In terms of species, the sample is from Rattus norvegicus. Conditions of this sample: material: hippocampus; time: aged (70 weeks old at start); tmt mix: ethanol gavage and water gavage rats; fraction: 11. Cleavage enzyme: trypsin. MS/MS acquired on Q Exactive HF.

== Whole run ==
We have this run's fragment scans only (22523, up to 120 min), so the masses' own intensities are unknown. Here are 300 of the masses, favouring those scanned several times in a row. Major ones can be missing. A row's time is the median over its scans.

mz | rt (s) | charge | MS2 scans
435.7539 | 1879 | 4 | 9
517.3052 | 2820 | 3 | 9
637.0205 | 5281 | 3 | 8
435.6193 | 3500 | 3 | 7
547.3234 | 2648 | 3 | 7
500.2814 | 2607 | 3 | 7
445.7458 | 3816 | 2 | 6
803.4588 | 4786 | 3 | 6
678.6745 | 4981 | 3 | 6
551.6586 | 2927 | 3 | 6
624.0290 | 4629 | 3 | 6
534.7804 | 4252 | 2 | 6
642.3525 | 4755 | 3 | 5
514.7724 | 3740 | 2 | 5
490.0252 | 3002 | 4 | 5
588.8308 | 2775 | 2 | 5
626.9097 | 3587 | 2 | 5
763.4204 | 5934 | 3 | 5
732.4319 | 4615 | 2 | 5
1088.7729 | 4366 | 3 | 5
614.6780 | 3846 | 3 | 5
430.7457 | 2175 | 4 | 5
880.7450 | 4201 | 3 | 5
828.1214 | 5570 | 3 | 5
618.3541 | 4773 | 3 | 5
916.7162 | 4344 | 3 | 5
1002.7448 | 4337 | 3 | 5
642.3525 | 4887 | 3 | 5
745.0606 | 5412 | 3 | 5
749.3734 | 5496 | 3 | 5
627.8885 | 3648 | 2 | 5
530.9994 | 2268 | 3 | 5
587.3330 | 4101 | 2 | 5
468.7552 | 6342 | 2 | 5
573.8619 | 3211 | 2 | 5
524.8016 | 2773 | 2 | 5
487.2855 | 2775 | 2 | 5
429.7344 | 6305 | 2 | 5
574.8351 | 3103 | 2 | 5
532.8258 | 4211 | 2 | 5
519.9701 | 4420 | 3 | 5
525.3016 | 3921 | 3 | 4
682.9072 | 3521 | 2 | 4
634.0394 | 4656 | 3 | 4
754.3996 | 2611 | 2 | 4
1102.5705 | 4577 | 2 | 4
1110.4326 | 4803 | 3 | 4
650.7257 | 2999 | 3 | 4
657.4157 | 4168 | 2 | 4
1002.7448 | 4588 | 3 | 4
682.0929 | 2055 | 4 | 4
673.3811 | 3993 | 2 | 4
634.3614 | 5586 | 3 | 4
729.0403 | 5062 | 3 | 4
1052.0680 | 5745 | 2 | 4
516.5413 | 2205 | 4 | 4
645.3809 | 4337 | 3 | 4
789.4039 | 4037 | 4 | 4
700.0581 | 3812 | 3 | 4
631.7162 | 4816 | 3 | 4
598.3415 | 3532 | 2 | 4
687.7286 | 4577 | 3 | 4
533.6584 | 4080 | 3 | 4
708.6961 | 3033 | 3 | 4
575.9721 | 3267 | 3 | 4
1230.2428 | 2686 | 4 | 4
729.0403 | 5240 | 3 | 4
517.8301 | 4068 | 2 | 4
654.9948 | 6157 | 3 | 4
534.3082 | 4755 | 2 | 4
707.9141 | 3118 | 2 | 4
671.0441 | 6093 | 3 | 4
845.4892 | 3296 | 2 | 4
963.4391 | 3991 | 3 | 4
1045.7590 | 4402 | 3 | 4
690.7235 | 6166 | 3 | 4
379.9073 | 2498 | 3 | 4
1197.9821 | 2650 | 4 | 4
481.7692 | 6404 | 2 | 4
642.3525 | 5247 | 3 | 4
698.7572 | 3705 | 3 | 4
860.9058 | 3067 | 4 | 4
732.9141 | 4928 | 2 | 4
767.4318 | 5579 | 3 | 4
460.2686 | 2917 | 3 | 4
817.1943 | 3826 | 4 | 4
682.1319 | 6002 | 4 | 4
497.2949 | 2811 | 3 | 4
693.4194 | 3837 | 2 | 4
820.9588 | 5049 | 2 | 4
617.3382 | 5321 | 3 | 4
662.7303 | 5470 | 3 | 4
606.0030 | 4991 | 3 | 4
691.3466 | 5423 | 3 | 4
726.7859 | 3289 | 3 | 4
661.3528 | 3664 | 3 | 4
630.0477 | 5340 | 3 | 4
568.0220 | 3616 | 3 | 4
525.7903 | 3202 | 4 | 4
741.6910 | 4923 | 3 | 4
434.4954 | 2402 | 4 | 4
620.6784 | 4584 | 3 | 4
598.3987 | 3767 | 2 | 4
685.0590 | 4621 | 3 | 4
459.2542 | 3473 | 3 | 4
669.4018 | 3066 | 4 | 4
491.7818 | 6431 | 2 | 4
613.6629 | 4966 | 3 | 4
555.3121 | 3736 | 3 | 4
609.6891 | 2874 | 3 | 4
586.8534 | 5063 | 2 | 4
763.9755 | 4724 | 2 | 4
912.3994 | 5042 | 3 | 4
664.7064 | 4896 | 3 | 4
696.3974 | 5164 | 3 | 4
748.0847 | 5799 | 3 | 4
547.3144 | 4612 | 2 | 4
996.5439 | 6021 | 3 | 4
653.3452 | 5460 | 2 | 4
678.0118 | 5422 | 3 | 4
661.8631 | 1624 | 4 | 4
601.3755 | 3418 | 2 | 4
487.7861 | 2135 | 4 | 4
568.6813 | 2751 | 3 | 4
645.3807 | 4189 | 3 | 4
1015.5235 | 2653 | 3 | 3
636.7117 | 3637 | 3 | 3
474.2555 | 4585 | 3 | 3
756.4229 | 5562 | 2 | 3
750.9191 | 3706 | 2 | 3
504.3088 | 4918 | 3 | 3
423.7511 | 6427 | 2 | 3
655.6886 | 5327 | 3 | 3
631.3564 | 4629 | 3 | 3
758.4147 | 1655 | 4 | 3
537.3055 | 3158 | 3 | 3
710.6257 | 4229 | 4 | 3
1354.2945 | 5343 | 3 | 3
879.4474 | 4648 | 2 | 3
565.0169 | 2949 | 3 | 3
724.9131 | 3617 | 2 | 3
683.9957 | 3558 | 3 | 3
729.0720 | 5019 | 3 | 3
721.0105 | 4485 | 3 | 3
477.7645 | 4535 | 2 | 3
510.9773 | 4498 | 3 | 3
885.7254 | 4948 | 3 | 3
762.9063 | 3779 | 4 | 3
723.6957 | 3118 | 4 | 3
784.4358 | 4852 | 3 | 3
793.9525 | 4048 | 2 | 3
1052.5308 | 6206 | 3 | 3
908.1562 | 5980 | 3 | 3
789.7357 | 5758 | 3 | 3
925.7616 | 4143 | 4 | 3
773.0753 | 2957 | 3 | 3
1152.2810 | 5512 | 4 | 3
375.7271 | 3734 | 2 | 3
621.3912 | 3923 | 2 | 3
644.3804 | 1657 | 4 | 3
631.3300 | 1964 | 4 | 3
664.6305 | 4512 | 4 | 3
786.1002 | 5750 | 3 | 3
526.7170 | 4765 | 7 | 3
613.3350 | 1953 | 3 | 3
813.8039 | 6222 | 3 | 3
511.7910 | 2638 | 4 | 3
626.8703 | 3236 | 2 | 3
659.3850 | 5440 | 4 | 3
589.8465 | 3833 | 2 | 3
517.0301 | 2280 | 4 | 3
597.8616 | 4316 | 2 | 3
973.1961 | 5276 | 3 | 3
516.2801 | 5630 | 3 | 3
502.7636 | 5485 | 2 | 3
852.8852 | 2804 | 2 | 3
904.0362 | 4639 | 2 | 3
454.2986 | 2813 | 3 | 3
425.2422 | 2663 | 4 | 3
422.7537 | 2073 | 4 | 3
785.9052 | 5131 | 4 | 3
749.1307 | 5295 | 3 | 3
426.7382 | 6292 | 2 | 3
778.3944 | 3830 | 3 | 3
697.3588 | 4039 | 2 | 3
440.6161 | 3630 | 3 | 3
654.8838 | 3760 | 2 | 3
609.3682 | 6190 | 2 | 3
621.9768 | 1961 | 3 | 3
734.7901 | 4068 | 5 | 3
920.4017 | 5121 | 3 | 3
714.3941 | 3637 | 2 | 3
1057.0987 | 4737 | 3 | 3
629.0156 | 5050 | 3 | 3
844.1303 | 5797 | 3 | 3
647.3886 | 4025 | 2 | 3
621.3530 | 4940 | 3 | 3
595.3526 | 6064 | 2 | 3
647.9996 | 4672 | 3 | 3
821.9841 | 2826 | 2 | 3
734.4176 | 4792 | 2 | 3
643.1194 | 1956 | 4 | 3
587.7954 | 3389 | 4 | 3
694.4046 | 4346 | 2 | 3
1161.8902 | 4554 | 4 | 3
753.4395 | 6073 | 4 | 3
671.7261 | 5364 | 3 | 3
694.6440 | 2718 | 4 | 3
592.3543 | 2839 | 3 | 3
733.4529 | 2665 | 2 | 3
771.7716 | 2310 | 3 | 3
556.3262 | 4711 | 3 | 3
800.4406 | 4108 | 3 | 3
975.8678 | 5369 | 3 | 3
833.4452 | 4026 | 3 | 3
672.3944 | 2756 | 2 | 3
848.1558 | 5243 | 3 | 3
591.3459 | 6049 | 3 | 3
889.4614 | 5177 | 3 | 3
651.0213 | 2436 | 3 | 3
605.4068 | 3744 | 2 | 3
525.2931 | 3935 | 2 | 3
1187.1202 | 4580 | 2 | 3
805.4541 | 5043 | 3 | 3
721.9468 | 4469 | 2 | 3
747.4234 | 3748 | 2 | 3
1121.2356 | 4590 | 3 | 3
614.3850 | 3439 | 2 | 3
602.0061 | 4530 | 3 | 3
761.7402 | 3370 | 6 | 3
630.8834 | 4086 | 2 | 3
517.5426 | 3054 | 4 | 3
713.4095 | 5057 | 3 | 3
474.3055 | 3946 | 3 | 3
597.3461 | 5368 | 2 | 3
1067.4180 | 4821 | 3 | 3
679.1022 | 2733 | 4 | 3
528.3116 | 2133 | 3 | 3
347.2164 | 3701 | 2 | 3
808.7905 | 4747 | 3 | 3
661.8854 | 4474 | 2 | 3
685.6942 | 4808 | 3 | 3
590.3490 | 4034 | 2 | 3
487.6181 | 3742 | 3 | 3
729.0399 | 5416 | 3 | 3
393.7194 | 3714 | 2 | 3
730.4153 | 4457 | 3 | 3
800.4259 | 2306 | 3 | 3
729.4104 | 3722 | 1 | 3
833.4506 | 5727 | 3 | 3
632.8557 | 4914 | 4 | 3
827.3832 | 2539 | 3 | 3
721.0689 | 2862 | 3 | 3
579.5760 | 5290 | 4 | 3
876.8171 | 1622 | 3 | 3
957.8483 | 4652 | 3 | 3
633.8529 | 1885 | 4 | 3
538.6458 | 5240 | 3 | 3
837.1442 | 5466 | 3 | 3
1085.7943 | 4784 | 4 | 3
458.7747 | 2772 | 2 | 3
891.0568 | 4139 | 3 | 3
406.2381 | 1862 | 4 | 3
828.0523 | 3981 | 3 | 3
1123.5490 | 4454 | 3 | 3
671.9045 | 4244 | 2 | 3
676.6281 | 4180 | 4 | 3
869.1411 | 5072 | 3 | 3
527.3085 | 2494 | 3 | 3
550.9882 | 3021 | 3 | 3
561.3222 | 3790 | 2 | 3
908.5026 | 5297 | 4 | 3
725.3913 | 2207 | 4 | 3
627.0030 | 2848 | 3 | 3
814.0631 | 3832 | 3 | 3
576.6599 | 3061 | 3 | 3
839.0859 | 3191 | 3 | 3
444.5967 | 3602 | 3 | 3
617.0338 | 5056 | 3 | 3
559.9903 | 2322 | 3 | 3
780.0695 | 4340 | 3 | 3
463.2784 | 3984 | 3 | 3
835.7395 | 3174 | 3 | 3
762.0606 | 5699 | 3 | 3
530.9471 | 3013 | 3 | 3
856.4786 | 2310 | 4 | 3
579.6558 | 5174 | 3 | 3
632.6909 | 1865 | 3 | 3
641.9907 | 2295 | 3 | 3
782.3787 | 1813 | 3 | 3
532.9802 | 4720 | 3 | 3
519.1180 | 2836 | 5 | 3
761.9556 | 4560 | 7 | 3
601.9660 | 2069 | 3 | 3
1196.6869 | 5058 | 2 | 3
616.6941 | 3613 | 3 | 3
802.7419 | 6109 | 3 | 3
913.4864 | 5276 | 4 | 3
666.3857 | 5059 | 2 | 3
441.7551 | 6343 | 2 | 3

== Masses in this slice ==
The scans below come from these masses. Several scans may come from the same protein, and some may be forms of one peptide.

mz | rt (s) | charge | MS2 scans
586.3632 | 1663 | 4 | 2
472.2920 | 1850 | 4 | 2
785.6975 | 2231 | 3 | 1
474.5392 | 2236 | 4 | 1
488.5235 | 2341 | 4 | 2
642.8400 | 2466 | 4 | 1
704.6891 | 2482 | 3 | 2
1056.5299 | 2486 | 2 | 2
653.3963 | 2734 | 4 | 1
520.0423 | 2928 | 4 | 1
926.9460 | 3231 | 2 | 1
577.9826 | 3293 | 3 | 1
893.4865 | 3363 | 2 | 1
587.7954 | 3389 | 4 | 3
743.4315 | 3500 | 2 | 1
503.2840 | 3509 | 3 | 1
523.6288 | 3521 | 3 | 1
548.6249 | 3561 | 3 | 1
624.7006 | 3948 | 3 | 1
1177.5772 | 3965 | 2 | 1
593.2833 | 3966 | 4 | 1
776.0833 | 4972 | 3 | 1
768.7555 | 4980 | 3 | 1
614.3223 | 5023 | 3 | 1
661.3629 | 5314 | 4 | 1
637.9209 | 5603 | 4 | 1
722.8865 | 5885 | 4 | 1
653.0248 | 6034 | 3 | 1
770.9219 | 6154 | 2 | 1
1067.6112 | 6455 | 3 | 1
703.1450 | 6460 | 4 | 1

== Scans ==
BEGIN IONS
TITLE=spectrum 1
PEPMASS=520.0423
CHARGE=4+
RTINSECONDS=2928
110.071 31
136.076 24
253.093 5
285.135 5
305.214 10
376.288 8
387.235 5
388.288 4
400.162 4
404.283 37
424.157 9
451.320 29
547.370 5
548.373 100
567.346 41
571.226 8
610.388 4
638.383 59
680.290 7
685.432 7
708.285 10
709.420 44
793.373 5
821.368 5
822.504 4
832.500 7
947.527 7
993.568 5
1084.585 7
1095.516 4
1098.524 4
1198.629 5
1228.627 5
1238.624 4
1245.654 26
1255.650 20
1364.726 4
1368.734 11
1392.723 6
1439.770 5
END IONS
Fragment ions: immonium H 110.071; immonium Y 136.076; HD internal 253.093; FH internal 285.135; whole tag 305.214; a1 376.288; HDF internal 400.162; b1 404.283; GNHD internal 424.157; y1 451.320; y2 548.373; b2 567.346; a3 610.388; b3 638.383; y3 685.432; b4 709.420; b5 822.504; y4 832.500; y5 947.527; b7 993.568; y6 1084.585; y7 1198.629; b9-NH3 1228.627; y8-NH3 1238.624; b9 1245.654; y8 1255.650; a10 1364.726; y9 1368.734; b10 1392.723; y10 1439.770
Interpretation: [TMTpro]-VYAALGNHDFHPK[TMTpro] (0.99)
Protein: Acid sphingomyelinase-like phosphodiesterase (Smpdl3b, Q4V7D9)

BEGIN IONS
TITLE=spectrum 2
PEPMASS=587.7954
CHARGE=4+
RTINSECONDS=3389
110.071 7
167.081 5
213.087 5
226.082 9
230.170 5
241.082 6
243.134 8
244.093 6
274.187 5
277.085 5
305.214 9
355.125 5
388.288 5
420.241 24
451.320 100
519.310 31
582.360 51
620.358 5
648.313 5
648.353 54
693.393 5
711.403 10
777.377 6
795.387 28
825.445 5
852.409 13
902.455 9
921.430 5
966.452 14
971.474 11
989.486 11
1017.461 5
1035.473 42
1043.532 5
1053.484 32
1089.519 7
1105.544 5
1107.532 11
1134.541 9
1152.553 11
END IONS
Fragment ions: EN-H2O internal 226.082; IE internal 243.134; EN internal 244.093; EM[Oxidation] internal 277.085; whole tag 305.214; b1 420.241; y1 451.320; b2 519.310; y2 582.360; a3 620.358; b3 648.353; y3-H2O 693.393; y3 711.403; b4-H2O 777.377; b4 795.387; y4 825.445; b5 852.409; b6-CH4SO 902.455; b6 966.452; b7-CH4SO 989.486; b7-H2O 1035.473; b7 1053.484; b8-H2O 1134.541; b8 1152.553
Interpretation: [TMTpro]-DVEM[Oxidation]GNSVIEENEMK[TMTpro] (0.99)
Protein: Excitatory amino acid transporter 1 (Slc1a3, P24942)

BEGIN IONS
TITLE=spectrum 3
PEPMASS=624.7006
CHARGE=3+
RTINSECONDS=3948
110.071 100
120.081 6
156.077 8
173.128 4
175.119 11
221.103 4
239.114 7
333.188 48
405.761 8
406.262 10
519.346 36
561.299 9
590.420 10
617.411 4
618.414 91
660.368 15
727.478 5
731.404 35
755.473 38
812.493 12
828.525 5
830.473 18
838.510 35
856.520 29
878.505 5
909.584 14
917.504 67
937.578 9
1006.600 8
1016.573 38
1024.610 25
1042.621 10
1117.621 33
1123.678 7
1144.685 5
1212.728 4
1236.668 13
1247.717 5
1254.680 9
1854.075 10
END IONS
Fragment ions: immonium H 110.071; y1 175.119; HT-H2O internal 221.103; HT internal 239.114; y3 333.188; b1 406.262; b2 519.346; y5 561.299; a3 590.420; b3 618.414; y6 660.368; a4 727.478; y7 731.404; b4 755.473; a5 828.525; y8 830.473; b5-H2O 838.510; b5 856.520; y9 917.504; b6-H2O 937.578; y10 1016.573; b7-H2O 1024.610; b7 1042.621; y11 1117.621; b8-H2O 1123.678; b9 1212.728; y12-H2O 1236.668; y12 1254.680
Interpretation: [TMTpro]-TLVHTVSVAVIDGTR (0.99)
Protein: A-kinase anchor protein 12 (Akap12, Q5QD51)

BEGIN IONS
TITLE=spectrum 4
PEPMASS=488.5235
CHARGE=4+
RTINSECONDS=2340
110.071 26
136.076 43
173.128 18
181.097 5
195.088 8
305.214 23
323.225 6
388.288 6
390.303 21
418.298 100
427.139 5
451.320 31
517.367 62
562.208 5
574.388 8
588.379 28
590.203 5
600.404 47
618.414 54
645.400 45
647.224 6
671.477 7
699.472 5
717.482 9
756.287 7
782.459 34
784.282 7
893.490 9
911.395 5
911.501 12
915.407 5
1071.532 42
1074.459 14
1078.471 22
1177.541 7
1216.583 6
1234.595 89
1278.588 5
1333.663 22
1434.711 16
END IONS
Fragment ions: immonium H 110.071; immonium Y 136.076; HG internal 195.088; whole tag 305.214; a1 390.303; b1 418.298; C[Carbamidomethyl]EH internal 427.139; y1 451.320; b2 517.367; y2 588.379; YC[Carbamidomethyl]EH internal 590.203; b3-H2O 600.404; b3 618.414; y3 645.400; b4-H2O 699.472; b4 717.482; y4 782.459; y5-H2O 893.490; y5 911.501; y6 1071.532; y7-H2O 1216.583; y7 1234.595; y8 1333.663; y9 1434.711
Interpretation: [TMTpro]-LVTVYC[Carbamidomethyl]EHGHK[TMTpro] (0.99)
Protein: 2-oxoadipate dehydrogenase complex component E1 (Dhtkd1, Q4KLP0)

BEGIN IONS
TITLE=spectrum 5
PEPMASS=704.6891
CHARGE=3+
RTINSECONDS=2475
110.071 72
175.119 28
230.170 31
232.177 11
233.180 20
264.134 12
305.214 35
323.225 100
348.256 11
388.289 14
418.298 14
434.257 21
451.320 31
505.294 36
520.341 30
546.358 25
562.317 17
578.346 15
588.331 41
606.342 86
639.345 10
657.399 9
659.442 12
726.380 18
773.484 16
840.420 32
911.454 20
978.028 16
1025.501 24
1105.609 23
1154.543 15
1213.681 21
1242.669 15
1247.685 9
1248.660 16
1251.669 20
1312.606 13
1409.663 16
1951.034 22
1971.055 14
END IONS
Fragment ions: y1 175.119; whole tag 305.214; b1 434.257; b2 505.294; a3 578.346; b3-H2O 588.331; b3 606.342; y5 639.345; y6 726.380; y7 840.420; y8 911.454; y9 1025.501; y10 1154.543; y12 1312.606; y13 1409.663
Interpretation: [TMTpro]-EATPPSAENANSSTLYR (0.99)
Protein: Serine/threonine-protein kinase PAK 3 (Pak3, Q62829)

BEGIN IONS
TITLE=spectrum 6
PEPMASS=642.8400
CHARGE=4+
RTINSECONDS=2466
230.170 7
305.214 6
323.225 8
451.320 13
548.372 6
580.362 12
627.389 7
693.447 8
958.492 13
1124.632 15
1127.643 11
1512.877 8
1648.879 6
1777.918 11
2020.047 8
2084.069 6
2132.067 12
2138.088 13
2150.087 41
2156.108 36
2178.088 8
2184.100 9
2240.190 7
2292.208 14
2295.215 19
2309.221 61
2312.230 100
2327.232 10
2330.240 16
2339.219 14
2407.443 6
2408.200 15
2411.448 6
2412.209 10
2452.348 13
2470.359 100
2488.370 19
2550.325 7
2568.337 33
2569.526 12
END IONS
Fragment ions: whole tag 305.214; y1 451.320; y2 580.362; b3-H2O 627.389; y3 693.447; b6-H3PO4 958.492; y7 1512.877; b9-H3PO4 1648.879; b10-H3PO4 1777.918; b12-H3PO4 2020.047; precursor 2568.337
Interpretation: [TMTpro]-RPSES[Phospho]DK[TMTpro]EEELEK[TMTpro] (0.50) / [TMTpro]-RPS[Phospho]ESDK[TMTpro]EEELEK[TMTpro] (0.40) / other (0.10)
Protein: A-kinase anchor protein 12 (Akap12, Q5QD51)

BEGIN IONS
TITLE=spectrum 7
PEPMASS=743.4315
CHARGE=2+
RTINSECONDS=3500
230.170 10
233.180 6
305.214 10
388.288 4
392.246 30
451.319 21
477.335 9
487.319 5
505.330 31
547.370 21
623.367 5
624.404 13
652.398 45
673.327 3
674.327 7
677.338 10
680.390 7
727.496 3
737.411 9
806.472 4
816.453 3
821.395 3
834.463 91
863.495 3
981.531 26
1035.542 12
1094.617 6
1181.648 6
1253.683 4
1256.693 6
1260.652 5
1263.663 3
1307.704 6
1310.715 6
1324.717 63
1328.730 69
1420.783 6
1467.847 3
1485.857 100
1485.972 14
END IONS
Fragment ions: whole tag 305.214; b1 392.246; y1 451.319; a2 477.335; b2-H2O 487.319; b2 505.330; y3 623.367; a3 624.404; b3 652.398; y4 680.390; y5 737.411; b5 806.472; y6-H2O 816.453; y6 834.463; b6 863.495; y7 981.531; b8 1035.542; y8 1094.617; precursor 1485.857
Interpretation: [TMTpro]-SIFPGGGDK[TMTpro] (0.99)
Protein: Serine/threonine-protein kinase PAK 3 (Pak3, Q62829)

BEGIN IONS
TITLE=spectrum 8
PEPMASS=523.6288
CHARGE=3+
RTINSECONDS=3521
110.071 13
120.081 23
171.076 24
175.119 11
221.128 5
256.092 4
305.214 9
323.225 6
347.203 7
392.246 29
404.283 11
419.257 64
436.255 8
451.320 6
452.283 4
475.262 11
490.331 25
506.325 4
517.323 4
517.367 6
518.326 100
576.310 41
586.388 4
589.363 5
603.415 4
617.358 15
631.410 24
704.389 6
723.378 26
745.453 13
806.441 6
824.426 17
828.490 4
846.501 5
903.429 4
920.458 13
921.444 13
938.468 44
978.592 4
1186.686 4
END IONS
Fragment ions: immonium F 120.081; y1 175.119; whole tag 305.214; y3 347.203; b1 419.257; y4 475.262; a2 490.331; b2 518.326; y5 576.310; a3 603.415; b3 631.410; y6 723.378; b4 745.453; y7 824.426; b5-H2O 828.490; b5 846.501; y8-H2O 920.458; y8-NH3 921.444; y8 938.468
Interpretation: [TMTpro]-NVINTFTQTAR (0.99)
Protein: NADPH:adrenodoxin oxidoreductase, mitochondrial (Fdxr, P56522)

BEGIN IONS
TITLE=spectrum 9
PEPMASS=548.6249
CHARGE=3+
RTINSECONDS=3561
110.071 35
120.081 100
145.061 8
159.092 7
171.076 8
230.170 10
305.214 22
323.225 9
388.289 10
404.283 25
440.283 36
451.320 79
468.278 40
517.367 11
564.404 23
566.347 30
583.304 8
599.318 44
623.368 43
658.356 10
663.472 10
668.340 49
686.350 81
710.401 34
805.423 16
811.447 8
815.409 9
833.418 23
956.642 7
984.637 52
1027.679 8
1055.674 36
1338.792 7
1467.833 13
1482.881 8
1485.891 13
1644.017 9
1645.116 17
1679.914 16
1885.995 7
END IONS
Fragment ions: immonium F 120.081; SG internal 145.061; whole tag 305.214; a1 440.283; y1 451.320; b1 468.278; y2 566.347; b2 599.318; y3 623.368; a3 658.356; b3-H2O 668.340; b3 686.350; y4 710.401; a4 805.423; y5 811.447; b4-H2O 815.409; b4 833.418
Interpretation: [TMTpro]-YMSFTSGDK[TMTpro] (0.99)
Protein: Serine/threonine-protein kinase PAK 3 (Pak3, Q62829)

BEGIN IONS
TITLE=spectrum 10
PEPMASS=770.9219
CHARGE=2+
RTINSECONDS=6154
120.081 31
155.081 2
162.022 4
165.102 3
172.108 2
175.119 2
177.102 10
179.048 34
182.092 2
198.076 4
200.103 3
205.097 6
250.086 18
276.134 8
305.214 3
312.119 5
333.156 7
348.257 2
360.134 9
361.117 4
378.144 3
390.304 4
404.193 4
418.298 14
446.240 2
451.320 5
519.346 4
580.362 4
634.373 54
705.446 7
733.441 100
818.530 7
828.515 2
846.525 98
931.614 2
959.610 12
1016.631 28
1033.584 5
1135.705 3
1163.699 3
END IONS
Fragment ions: immonium F 120.081; QA-CO internal 172.108; GF-CO internal 177.102; y1 179.048; QA internal 200.103; GF internal 205.097; y2 250.086; FQ internal 276.134; whole tag 305.214; GFQ internal 333.156; y3-H2O 360.134; y3-NH3 361.117; y3 378.144; a1 390.304; GFQA internal 404.193; b1 418.298; IGFQ internal 446.240; b2 519.346; b3 634.373; a4 705.446; b4 733.441; a5 818.530; b5-H2O 828.515; b5 846.525; a6 931.614; b6 959.610; b7 1016.631; a8 1135.705; b8 1163.699
Interpretation: [TMTpro]-ITDVIIGFQAC[Carbamidomethyl] (0.99)
Protein: Myosin-9 (Myh9, Q62812)

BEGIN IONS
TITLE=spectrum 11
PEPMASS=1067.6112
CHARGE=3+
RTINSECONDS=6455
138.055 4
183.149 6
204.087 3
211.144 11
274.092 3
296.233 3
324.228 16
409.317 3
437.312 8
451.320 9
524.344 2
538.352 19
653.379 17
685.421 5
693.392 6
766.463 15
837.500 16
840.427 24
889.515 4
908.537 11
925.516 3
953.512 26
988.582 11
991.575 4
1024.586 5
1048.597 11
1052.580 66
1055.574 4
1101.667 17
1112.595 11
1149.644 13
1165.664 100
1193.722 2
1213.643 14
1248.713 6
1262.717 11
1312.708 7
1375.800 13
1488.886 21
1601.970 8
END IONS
Fragment ions: LP-CO internal 183.149; LP internal 211.144; LPL internal 324.228; LPLI internal 437.312; y1 451.320; PLIIS internal 524.344; y2 538.352; y3 653.379; y4 766.463; y5 837.500; b4 840.427; y6 908.537; a5 925.516; b5 953.512; y7-CH4SO 991.575; a6 1024.586; y8-CH4SO 1048.597; b6 1052.580; y7 1055.574; y8 1112.595; y9-CH4SO 1149.644; b7 1165.664; y9 1213.643; y10-CH4SO 1248.713; b8 1262.717; y10 1312.708; b9 1375.800; b10 1488.886; b11 1601.970
Interpretation: [TMTpro]-M[Dioxidation]LQMLVLPLIISSLVTGM[Oxidation]AALDSK[TMTpro] (0.45) / [TMTpro]-MLQM[Dioxidation]LVLPLIISSLVTGM[Oxidation]AALDSK[TMTpro] (0.40)
Protein: Excitatory amino acid transporter 1 (Slc1a3, P24942)

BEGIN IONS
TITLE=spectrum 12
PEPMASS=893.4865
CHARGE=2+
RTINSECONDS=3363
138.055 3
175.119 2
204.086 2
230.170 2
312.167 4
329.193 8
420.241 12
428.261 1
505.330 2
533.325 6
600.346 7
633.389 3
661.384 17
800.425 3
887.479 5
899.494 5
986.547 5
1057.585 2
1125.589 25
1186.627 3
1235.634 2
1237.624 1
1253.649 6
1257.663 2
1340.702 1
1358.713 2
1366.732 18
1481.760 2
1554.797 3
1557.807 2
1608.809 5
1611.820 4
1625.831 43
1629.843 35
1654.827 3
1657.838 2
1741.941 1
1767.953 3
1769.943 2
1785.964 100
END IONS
Fragment ions: y1 175.119; y3-NH3 312.167; y3 329.193; b1 420.241; y4 428.261; a2 505.330; b2 533.325; y6 600.346; a3 633.389; b3 661.384; y8 800.425; b5 887.479; y9 899.494; b6 986.547; b7 1057.585; y11 1125.589; b8 1186.627; y12-H2O 1235.634; y12 1253.649; b9 1257.663; b10-H2O 1340.702; b10 1358.713; y13 1366.732; precursor 1785.964
Interpretation: [TMTpro]-DIQPEVAEATVPGR (0.90)

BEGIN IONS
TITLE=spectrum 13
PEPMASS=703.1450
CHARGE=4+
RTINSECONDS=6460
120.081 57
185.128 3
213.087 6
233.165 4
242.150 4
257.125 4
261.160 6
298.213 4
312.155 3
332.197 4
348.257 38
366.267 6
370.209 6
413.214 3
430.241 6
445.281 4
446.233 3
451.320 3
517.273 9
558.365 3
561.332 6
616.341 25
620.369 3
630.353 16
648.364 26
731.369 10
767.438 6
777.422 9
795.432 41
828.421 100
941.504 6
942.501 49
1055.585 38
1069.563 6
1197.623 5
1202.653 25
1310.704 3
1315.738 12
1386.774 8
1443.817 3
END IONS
Fragment ions: immonium F 120.081; IA internal 185.128; PD internal 213.087; FL-CO internal 233.165; LQ internal 242.150; QQ internal 257.125; FL internal 261.160; IAL internal 298.213; PDV internal 312.155; FIA internal 332.197; a1 348.257; LQQ internal 370.209; y4-NH3 413.214; y4 430.241; LFIA internal 445.281; y5 517.273; b3 561.332; y6 616.341; a4 620.369; b4-H2O 630.353; b4 648.364; y7 731.369; a5 767.438; b5-H2O 777.422; b5 795.432; y8 828.421; y9 941.504; b6 942.501; b7 1055.585; y10 1069.563; y11 1197.623; b8 1202.653; y12 1310.704; b9 1315.738; b10 1386.774
Interpretation: [TMTpro]-AANSFFLFIALLQQIPDVSPTGR (0.99)
Protein: Phospholipid-transporting ATPase (Atp8a1, A6JDA0)

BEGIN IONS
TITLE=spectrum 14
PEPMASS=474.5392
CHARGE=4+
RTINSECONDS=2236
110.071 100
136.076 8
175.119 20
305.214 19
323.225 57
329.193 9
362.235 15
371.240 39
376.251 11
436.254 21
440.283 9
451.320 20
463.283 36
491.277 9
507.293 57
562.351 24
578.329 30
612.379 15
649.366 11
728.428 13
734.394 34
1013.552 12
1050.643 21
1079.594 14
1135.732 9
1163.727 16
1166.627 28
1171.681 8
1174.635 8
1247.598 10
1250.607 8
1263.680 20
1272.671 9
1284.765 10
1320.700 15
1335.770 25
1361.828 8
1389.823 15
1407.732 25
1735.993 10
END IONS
Fragment ions: nothing assigned
Interpretation: none found

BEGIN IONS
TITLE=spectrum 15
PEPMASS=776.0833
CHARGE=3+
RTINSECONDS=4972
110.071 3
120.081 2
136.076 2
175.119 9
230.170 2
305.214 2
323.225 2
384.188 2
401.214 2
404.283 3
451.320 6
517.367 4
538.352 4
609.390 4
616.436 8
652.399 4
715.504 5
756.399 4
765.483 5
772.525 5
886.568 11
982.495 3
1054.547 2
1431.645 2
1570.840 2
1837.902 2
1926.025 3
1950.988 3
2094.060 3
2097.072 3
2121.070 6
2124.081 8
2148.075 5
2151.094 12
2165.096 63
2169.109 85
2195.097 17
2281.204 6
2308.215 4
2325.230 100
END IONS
Fragment ions: immonium Y 136.076; y1 175.119; whole tag 305.214; y3-NH3 384.188; y3 401.214; b3 652.399; y6 756.399; b4 765.483; y13-NH3 1431.645; b12 1570.840; y16 1837.902; b15 1926.025; y17 1950.988
Interpretation: [TMTpro]-ALYLIATNGTPELQNPER, carrying a sodium ion in place of a proton (+21.982 Da) at an undetermined site (0.40) / other (0.60)
Protein: Serine/threonine-protein kinase PAK 3 (Pak3, Q62829), if the peptide is right

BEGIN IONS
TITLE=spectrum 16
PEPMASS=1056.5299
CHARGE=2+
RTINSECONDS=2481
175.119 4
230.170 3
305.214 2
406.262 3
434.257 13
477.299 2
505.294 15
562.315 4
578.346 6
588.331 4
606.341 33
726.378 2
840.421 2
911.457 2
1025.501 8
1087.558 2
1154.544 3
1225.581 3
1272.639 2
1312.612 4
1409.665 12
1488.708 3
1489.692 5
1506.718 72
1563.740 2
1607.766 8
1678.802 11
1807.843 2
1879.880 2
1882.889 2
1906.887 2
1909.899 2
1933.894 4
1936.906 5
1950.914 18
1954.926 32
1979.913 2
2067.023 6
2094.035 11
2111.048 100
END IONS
Same neutral mass as scan 5, in a different charge state and at about the same time. Recurring here: scan 5's y1, y6, y7, y8, y9, y10, y12 and y13.
Fragment ions: y1 175.119; whole tag 305.214; a1 406.262; b1 434.257; a2 477.299; b2 505.294; a3 578.346; b3-H2O 588.331; b3 606.341; y6 726.378; y7 840.421; y8 911.457; y9 1025.501; b8 1087.558; y10 1154.544; y11 1225.581; b10 1272.639; y12 1312.612; y13 1409.665; y14-H2O 1488.708; y14-NH3 1489.692; y14 1506.718; y15 1607.766; y16 1678.802
Interpretation: [TMTpro]-EATPPSAENANSSTLYR (0.99)
Protein: Serine/threonine-protein kinase PAK 3 (Pak3, Q62829)

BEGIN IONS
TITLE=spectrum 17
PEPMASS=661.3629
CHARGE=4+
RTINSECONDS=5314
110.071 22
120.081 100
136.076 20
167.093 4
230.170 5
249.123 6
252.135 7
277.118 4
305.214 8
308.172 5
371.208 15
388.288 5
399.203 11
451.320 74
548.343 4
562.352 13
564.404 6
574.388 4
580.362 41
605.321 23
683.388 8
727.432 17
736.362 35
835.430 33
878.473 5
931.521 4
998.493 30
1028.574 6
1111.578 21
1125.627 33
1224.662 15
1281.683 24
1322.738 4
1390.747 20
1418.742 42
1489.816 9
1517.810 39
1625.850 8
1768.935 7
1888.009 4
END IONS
Fragment ions: immonium H 110.071; immonium F 120.081; immonium Y 136.076; FE-CO internal 249.123; PPG internal 252.135; FE internal 277.118; whole tag 305.214; IGH internal 308.172; PPGF internal 399.203; y1 451.320; y2-H2O 562.352; y2 580.362; b3 605.321; y3 727.432; b4 736.362; b5 835.430; y5 931.521; b6 998.493; y6 1028.574; b7 1111.578; y7 1125.627; b8 1224.662; b9 1281.683; a10 1390.747; b10 1418.742; a11 1489.816; b11 1517.810; b14 1768.935
Interpretation: [TMTpro]-NGEMVYIIGHVPPGFFEK[TMTpro] (0.99)
Protein: Acid sphingomyelinase-like phosphodiesterase (Smpdl3b, Q4V7D9)

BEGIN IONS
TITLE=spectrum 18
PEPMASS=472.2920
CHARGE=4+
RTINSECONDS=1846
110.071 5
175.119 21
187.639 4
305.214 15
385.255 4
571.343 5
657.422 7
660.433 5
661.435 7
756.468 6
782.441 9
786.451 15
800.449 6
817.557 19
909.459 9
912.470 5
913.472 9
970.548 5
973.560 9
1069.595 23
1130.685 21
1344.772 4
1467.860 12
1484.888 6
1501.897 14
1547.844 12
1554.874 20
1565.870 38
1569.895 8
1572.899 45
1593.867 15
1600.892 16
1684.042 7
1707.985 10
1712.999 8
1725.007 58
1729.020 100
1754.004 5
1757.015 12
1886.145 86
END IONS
Fragment ions: y1 175.119; whole tag 305.214; y3 385.255; b4 756.468; y4 817.557; b7 1069.595; y7 1130.685; y10-NH3 1467.860; y10 1484.888; b8 1501.897; precursor 1886.145
Interpretation: [TMTpro]-PPTRPTDK[TMTpro]PLR (0.99)
Protein: Elongation factor 1-alpha 2 (Eef1a2, P62632) (or a close relative)

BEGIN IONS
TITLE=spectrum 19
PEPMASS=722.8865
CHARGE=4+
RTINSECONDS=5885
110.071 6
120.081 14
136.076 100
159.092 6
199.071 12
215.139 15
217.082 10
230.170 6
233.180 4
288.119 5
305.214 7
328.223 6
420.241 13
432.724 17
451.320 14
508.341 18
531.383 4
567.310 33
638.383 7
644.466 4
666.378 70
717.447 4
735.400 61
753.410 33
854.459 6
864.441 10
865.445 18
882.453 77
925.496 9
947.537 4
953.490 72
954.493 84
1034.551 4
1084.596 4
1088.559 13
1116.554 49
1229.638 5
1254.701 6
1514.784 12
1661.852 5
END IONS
Fragment ions: immonium H 110.071; immonium F 120.081; immonium W 159.092; whole tag 305.214; y1 451.320; b6 947.537; b7 1084.596; b9 1254.701; b11 1514.784; b12 1661.852
Interpretation: [TMTpro]-ELEAISHLGMEFWSSSLNTK[TMTpro] as its M+1 isotope (0.65) / other (0.35)
Protein: Ras and Rab interactor 1 (Rin1, M0R999), if the peptide is right

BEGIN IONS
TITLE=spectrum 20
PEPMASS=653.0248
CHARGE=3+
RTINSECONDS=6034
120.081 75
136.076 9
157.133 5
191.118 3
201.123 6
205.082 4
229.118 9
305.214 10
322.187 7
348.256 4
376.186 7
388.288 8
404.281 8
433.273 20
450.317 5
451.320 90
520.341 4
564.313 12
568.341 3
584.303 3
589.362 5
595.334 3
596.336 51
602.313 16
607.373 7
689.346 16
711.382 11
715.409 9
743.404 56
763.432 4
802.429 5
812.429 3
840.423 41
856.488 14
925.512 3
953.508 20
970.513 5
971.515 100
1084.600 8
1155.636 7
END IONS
Fragment ions: immonium F 120.081; immonium Y 136.076; LS internal 201.123; LD internal 229.118; whole tag 305.214; FLD internal 376.186; b1 433.273; y1 451.320; a2 568.341; y2-H2O 584.303; b2 596.336; y2 602.313; y3 689.346; a3 715.409; b3 743.404; y4 802.429; b4 856.488; b5-H2O 953.508; b5 971.515; b6 1084.600; b7 1155.636
Interpretation: [TMTpro]-QYFLDLALSC[Trioxidation]K[TMTpro] (0.90)
Protein: Phospholipid-transporting ATPase (Atp8a1, A6JDA0)

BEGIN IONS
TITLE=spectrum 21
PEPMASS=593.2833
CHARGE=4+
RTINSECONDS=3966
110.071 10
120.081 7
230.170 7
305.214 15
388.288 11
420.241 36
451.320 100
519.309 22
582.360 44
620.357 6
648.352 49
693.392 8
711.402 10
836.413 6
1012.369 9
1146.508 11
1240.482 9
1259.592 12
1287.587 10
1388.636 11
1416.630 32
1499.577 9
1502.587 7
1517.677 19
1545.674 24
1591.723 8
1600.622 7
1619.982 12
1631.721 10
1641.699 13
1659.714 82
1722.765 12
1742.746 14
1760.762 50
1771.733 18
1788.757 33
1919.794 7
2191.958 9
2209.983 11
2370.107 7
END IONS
Relative to scan 2, the neutral mass is about 21.95 Da heavier. Recurring here: that scan's b1, b2, b3, y1, y2 and y3.
Fragment ions: whole tag 305.214; b1 420.241; y1 451.320; b2 519.309; y2 582.360; a3 620.357; b3 648.352; y3-H2O 693.392; y3 711.402; b5 836.413; a10 1388.636; b10 1416.630; y10-NH3 1517.677; b11 1545.674; y11 1591.723; a12 1631.721; b12-H2O 1641.699; b12 1659.714; y12 1722.765; a13 1760.762; b13-NH3 1771.733; b13 1788.757; b14 1919.794; precursor 2370.107
Interpretation: [TMTpro]-DVEMGNSVIEENEMK[TMTpro] with a calcium ion in place of two protons (+37.947 Da) (unlocalised) (0.90)
Protein: Excitatory amino acid transporter 1 (Slc1a3, P24942)

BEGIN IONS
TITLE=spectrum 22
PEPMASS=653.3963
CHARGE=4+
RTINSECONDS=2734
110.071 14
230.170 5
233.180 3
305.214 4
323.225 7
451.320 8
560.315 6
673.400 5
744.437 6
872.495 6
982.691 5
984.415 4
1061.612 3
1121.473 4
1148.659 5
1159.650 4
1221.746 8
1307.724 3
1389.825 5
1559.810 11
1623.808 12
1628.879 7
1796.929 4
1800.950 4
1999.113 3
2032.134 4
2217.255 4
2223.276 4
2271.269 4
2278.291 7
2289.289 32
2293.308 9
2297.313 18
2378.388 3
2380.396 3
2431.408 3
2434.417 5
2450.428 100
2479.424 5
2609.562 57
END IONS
Fragment ions: whole tag 305.214; y1 451.320; y3 982.691; b6 1221.746; y6 1389.825; b9 1628.879
Interpretation: [TMTpro]-LK[TMTpro]GQADYEDVK[TMTpro]K[TMTpro] (0.90)
Protein: Homeobox protein cut-like 1 (Cux1, P53565)

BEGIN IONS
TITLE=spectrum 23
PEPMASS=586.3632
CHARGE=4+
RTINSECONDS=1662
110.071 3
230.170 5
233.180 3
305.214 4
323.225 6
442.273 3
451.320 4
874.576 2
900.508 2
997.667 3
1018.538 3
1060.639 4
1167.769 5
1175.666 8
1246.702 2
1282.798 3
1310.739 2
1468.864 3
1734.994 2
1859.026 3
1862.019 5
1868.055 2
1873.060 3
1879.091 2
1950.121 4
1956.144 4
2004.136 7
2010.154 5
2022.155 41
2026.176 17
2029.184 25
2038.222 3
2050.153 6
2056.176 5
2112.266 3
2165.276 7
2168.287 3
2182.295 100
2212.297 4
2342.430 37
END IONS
Fragment ions: immonium H 110.071; whole tag 305.214; b1 442.273; y1 451.320; b2 874.576; y3 997.667; b4 1060.639; y5 1167.769; b5 1175.666; b6 1246.702; y6 1282.798; y8 1468.864; precursor 2342.430
Interpretation: [TMTpro]-HK[TMTpro]ADN[Deamidated]AVNK[TMTpro]K[TMTpro] (0.90)
Protein: Phospholipid-transporting ATPase (Atp8a1, A6JDA0)

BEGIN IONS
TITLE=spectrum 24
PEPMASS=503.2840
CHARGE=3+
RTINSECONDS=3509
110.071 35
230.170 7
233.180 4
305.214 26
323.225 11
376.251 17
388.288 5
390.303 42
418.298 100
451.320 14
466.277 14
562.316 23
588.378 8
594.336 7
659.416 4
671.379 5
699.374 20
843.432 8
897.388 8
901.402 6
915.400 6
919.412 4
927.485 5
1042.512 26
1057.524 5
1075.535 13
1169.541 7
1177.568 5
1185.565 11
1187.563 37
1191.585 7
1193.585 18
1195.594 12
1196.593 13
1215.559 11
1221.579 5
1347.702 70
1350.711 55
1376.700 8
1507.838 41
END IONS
Fragment ions: nothing assigned
Interpretation: no peptide assigned

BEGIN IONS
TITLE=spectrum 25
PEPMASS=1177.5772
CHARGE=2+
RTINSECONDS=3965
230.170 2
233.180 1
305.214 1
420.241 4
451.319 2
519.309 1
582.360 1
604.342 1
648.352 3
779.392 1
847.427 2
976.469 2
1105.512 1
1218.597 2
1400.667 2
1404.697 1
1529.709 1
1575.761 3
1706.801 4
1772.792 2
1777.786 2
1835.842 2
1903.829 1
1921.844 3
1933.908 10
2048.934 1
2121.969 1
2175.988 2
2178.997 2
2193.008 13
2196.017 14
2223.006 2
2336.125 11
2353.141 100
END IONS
Compared with scan 2, the neutral mass is about 5.99 Da heavier. The peaks in common include that scan's b1, b2, b3, y1 and y2.
Fragment ions: whole tag 305.214; b1 420.241; y1 451.319; b2 519.309; y2 582.360; b3 648.352; b4 779.392; y5 976.469; y6 1105.512; y7 1218.597; y9 1404.697; b11 1529.709; y11 1575.761; y12 1706.801; b13 1772.792; y13 1835.842; b14 1903.829
Interpretation: [TMTpro]-DVEMGNSVIEENEMK[TMTpro] with a sodium ion in place of a proton (+21.982 Da); the site is not settled (0.90)
Protein: Excitatory amino acid transporter 1 (Slc1a3, P24942)

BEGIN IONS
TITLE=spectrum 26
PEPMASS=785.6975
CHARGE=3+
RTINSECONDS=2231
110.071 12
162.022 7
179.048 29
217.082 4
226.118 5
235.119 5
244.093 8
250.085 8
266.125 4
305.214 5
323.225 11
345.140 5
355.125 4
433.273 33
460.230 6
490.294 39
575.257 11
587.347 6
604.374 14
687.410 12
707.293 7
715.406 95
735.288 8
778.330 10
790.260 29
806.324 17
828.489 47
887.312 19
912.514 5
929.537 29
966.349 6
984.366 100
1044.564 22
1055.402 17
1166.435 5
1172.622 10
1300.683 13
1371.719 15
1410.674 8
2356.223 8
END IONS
Fragment ions: immonium H 110.071; y1 179.048; TD internal 217.082; PQ internal 226.118; PH internal 235.119; DQ internal 244.093; y2 250.085; HQ internal 266.125; whole tag 305.214; TDQ internal 345.140; b1 433.273; PPHQ internal 460.230; b2 490.294; PPHQD internal 575.257; b3 587.347; a4 687.410; b4 715.406; PPHQDC[Carbamidomethyl] internal 735.288; y6 790.260; b5 828.489; y7 887.312; b6-NH3 912.514; b6 929.537; y8-H2O 966.349; y8 984.366; b7 1044.564; y9 1055.402; y10-NH3 1166.435; b8 1172.622; b9 1300.683; b10 1371.719
Interpretation: [TMTpro]-QGPQLTDQQAPPHQDC[Carbamidomethyl]AC[Carbamidomethyl] (0.99)
Protein: Ras-related protein Rab-3A (Rab3a, P63012)

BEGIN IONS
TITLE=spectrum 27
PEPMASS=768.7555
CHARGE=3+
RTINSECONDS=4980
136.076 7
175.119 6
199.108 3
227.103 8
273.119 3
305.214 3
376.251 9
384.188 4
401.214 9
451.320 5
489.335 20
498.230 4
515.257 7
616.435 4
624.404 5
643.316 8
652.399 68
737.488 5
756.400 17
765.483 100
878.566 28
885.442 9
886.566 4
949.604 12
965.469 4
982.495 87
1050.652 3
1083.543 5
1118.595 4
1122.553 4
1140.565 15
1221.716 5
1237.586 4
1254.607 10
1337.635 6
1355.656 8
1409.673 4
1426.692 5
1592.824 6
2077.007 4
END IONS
Fragment ions: immonium Y 136.076; y1 175.119; TP internal 199.108; PE internal 227.103; TNG internal 273.119; whole tag 305.214; b1 376.251; y3-NH3 384.188; y3 401.214; b2 489.335; y4-NH3 498.230; y4 515.257; a3 624.404; y5 643.316; b3 652.399; a4 737.488; y6 756.400; b4 765.483; b5 878.566; y7 885.442; b6 949.604; y8-NH3 965.469; y8 982.495; b7 1050.652; y9 1083.543; y10-H2O 1122.553; y10 1140.565; b9 1221.716; y11-NH3 1237.586; y11 1254.607; y12-H2O 1337.635; y12 1355.656; y13-NH3 1409.673; y13 1426.692
Interpretation: [TMTpro]-ALYLIATNGTPELQNPER (0.99)
Protein: Serine/threonine-protein kinase PAK 3 (Pak3, Q62829)

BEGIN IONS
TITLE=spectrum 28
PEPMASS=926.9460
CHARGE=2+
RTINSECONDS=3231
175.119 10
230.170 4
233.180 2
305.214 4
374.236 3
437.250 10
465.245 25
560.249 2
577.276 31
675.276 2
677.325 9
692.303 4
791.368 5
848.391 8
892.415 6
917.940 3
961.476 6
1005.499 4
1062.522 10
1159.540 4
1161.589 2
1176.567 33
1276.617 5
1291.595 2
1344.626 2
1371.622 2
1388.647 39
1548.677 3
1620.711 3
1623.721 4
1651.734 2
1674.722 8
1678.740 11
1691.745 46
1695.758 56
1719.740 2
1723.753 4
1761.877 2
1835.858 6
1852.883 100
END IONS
Fragment ions: y1 175.119; whole tag 305.214; a1 437.250; b1 465.245; y4-NH3 560.249; y4 577.276; y5-NH3 675.276; b3 677.325; y5 692.303; b4 791.368; y7 848.391; b5 892.415; precursor-H2O^2+ 917.940; y8 961.476; b6 1005.499; b7 1062.522; y10-NH3 1159.540; b8 1161.589; y10 1176.567; b9 1276.617; y11 1291.595; y12-NH3 1371.622; y12 1388.647; precursor 1852.883
Interpretation: [TMTpro]-C[Carbamidomethyl]PDNTLGVDC[Carbamidomethyl]IER (0.99)
Protein: RCG19928 (rCG_19928, A6KTD4)

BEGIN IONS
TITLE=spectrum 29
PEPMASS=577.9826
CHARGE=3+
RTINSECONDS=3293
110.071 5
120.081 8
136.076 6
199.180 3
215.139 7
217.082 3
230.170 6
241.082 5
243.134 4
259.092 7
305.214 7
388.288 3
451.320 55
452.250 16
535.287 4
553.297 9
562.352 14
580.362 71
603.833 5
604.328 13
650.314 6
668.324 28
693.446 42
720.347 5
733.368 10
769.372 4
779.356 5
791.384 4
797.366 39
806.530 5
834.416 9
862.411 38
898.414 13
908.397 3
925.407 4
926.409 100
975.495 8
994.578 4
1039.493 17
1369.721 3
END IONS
Fragment ions: EI-CO internal 215.139; TD internal 217.082; EE-H2O internal 241.082; EI internal 243.134; EE internal 259.092; whole tag 305.214; y1 451.320; b1 452.250; b2-H2O 535.287; b2 553.297; y2-H2O 562.352; y2 580.362; b3-CH4SO 604.328; b3-H2O 650.314; b3 668.324; y3 693.446; b4-CH4SO 733.368; a4 769.372; b4-H2O 779.356; b4 797.366; y4 806.530; b5-CH4SO 862.411; a5 898.414; b5-H2O 908.397; b5 926.409; b6-CH4SO 975.495; b6 1039.493
Interpretation: [TMTpro]-M[Oxidation]TDEEILEK[TMTpro] (0.99)
Protein: Serine/threonine-protein kinase PAK 3 (Pak3, Q62829)

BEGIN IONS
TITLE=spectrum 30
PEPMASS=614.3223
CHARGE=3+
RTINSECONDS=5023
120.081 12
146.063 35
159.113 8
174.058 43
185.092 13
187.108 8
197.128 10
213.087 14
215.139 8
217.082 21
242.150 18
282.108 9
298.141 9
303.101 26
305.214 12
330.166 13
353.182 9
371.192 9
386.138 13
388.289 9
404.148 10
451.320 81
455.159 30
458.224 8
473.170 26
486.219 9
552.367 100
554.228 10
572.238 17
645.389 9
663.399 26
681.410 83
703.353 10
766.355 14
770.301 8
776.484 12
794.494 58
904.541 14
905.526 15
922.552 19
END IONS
Fragment ions: a1 146.063; SV-CO internal 159.113; b1 174.058; SV internal 187.108; SE internal 217.082; IQ internal 242.150; b2 303.101; whole tag 305.214; SEI internal 330.166; EIQ-H2O internal 353.182; EIQ internal 371.192; b3-H2O 386.138; b3 404.148; y1 451.320; SEIQ internal 458.224; b4-H2O 473.170; y2 552.367; b5-H2O 572.238; y3-H2O 663.399; y3 681.410; y4-H2O 776.484; y4 794.494; y5-H2O 904.541; y5-NH3 905.526; y5 922.552
Interpretation: [Acetyl]-METSVSEIQIETK[TMTpro] (0.99)
Protein: A-kinase anchor protein 5 (Akap5, P24587)

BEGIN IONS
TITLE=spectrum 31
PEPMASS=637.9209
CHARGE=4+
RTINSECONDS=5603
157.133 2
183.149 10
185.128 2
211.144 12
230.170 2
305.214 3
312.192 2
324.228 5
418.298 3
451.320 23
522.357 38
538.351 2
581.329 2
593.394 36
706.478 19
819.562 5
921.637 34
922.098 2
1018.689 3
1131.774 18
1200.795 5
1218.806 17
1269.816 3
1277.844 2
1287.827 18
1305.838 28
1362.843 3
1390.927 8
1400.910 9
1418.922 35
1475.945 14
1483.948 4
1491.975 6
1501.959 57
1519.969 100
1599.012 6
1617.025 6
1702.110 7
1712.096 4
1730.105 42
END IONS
Fragment ions: LA-CO internal 157.133; PL-CO internal 183.149; LA internal 185.128; PL internal 211.144; whole tag 305.214; LTP internal 312.192; PLI internal 324.228; b1 418.298; y1 451.320; y2 522.357; y3 593.394; y4 706.478; y5 819.562; b3 921.637; b12^2+ 922.098; b4 1018.689; b5 1131.774; b6-H2O 1200.795; b6 1218.806; a7 1277.844; b7-H2O 1287.827; b7 1305.838; a8 1390.927; b8-H2O 1400.910; b8 1418.922; a9 1491.975; b9-H2O 1501.959; b9 1519.969; b10-H2O 1599.012; b10 1617.025; a11 1702.110; b11-H2O 1712.096; b11 1730.105
Interpretation: [TMTpro]-LAK[TMTpro]PLSSLTPLILAAK[TMTpro] (0.99)
Protein: Serine/threonine-protein kinase PAK 3 (Pak3, Q62829) (or a close relative)

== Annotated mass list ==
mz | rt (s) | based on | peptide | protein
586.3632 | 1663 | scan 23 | [TMTpro]-HK[TMTpro]ADN[Deamidated]AVNK[TMTpro]K[TMTpro] | Atp8a1
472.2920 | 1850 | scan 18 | [TMTpro]-PPTRPTDK[TMTpro]PLR | Eef1a2 (or a close relative)
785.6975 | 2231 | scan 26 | [TMTpro]-QGPQLTDQQAPPHQDC[Carbamidomethyl]AC[Carbamidomethyl] | Rab3a
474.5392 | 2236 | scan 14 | unknown | -
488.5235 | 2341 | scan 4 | [TMTpro]-LVTVYC[Carbamidomethyl]EHGHK[TMTpro] | Dhtkd1
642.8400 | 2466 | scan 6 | [TMTpro]-RPSES[Phospho]DK[TMTpro]EEELEK[TMTpro] (site uncertain) | Akap12
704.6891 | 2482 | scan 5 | [TMTpro]-EATPPSAENANSSTLYR | Pak3
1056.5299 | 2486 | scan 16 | [TMTpro]-EATPPSAENANSSTLYR | Pak3
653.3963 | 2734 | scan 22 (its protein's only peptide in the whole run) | [TMTpro]-LK[TMTpro]GQADYEDVK[TMTpro]K[TMTpro] | Cux1 (rests on one peptide)
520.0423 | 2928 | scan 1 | [TMTpro]-VYAALGNHDFHPK[TMTpro] | Smpdl3b
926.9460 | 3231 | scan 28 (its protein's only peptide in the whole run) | [TMTpro]-C[Carbamidomethyl]PDNTLGVDC[Carbamidomethyl]IER | RCG19928 (A6KTD4) (rests on one peptide)
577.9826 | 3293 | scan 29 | [TMTpro]-M[Oxidation]TDEEILEK[TMTpro] | Pak3
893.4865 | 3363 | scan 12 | [TMTpro]-DIQPEVAEATVPGR | -
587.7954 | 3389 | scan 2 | [TMTpro]-DVEM[Oxidation]GNSVIEENEMK[TMTpro] | Slc1a3
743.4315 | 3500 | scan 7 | [TMTpro]-SIFPGGGDK[TMTpro] | Pak3
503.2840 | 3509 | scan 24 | unknown | -
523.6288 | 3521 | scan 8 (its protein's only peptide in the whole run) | [TMTpro]-NVINTFTQTAR | Fdxr (rests on one peptide)
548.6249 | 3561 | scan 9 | [TMTpro]-YMSFTSGDK[TMTpro] | Pak3
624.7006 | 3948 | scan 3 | [TMTpro]-TLVHTVSVAVIDGTR | Akap12
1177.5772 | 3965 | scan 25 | [TMTpro]-DVEMGNSVIEENEMK[TMTpro] with a sodium ion in place of a proton (+21.982 Da) (unlocalised) | Slc1a3
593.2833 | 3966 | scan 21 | [TMTpro]-DVEMGNSVIEENEMK[TMTpro] with a calcium ion in place of two protons (+37.947 Da) (unlocalised) | Slc1a3
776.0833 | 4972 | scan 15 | [TMTpro]-ALYLIATNGTPELQNPER, carrying a sodium ion in place of a proton (+21.982 Da) at an undetermined site (only a guess) | Pak3, if the peptide is right
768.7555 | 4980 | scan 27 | [TMTpro]-ALYLIATNGTPELQNPER | Pak3
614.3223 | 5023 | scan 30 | [Acetyl]-METSVSEIQIETK[TMTpro] | Akap5
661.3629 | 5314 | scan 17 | [TMTpro]-NGEMVYIIGHVPPGFFEK[TMTpro] | Smpdl3b
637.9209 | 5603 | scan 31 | [TMTpro]-LAK[TMTpro]PLSSLTPLILAAK[TMTpro] | Pak3 (or a close relative)
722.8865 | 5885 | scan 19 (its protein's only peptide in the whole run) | [TMTpro]-ELEAISHLGMEFWSSSLNTK[TMTpro] as its M+1 isotope (uncertain) | Rin1, if the peptide is right (rests on one peptide)
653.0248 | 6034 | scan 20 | [TMTpro]-QYFLDLALSC[Trioxidation]K[TMTpro] | Atp8a1
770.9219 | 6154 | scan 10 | [TMTpro]-ITDVIIGFQAC[Carbamidomethyl] | Myh9
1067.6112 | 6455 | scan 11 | [TMTpro]-M[Dioxidation]LQMLVLPLIISSLVTGM[Oxidation]AALDSK[TMTpro] (site uncertain) | Slc1a3
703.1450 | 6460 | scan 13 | [TMTpro]-AANSFFLFIALLQQIPDVSPTGR | Atp8a1

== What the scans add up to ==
- Scans 1 and 17: 2 peptides of Acid sphingomyelinase-like phosphodiesterase (Smpdl3b, Q4V7D9). These scans cover residues 128-140 and 227-244 of its 456 residues.
- Scans 2, 11, 21 and 25: 2 peptides of Excitatory amino acid transporter 1 (Slc1a3, P24942). These scans cover residues 91-114 and 506-520 of its 543 residues.
- Scans 3 and 6: 2 peptides of A-kinase anchor protein 12 (Akap12, Q5QD51). These scans cover residues 612-624 and 867-881 of its 1687 residues.
- Scans 5, 7, 9, 16, 27, 29 and 31: 6 peptides of Serine/threonine-protein kinase PAK 3 (Pak3, Q62829). These scans cover residues 50-58, 137-145, 219-235, 246-254, 470-487 and 521-536 of its 544 residues. 1 of the peptides could also come from a close relative. Scan 15 may belong here too.
- Scans 13, 20 and 23: 3 peptides of Phospholipid-transporting ATPase (Atp8a1, A6JDA0). These scans cover residues 76-98, 124-133 and 744-754 of its 1088 residues.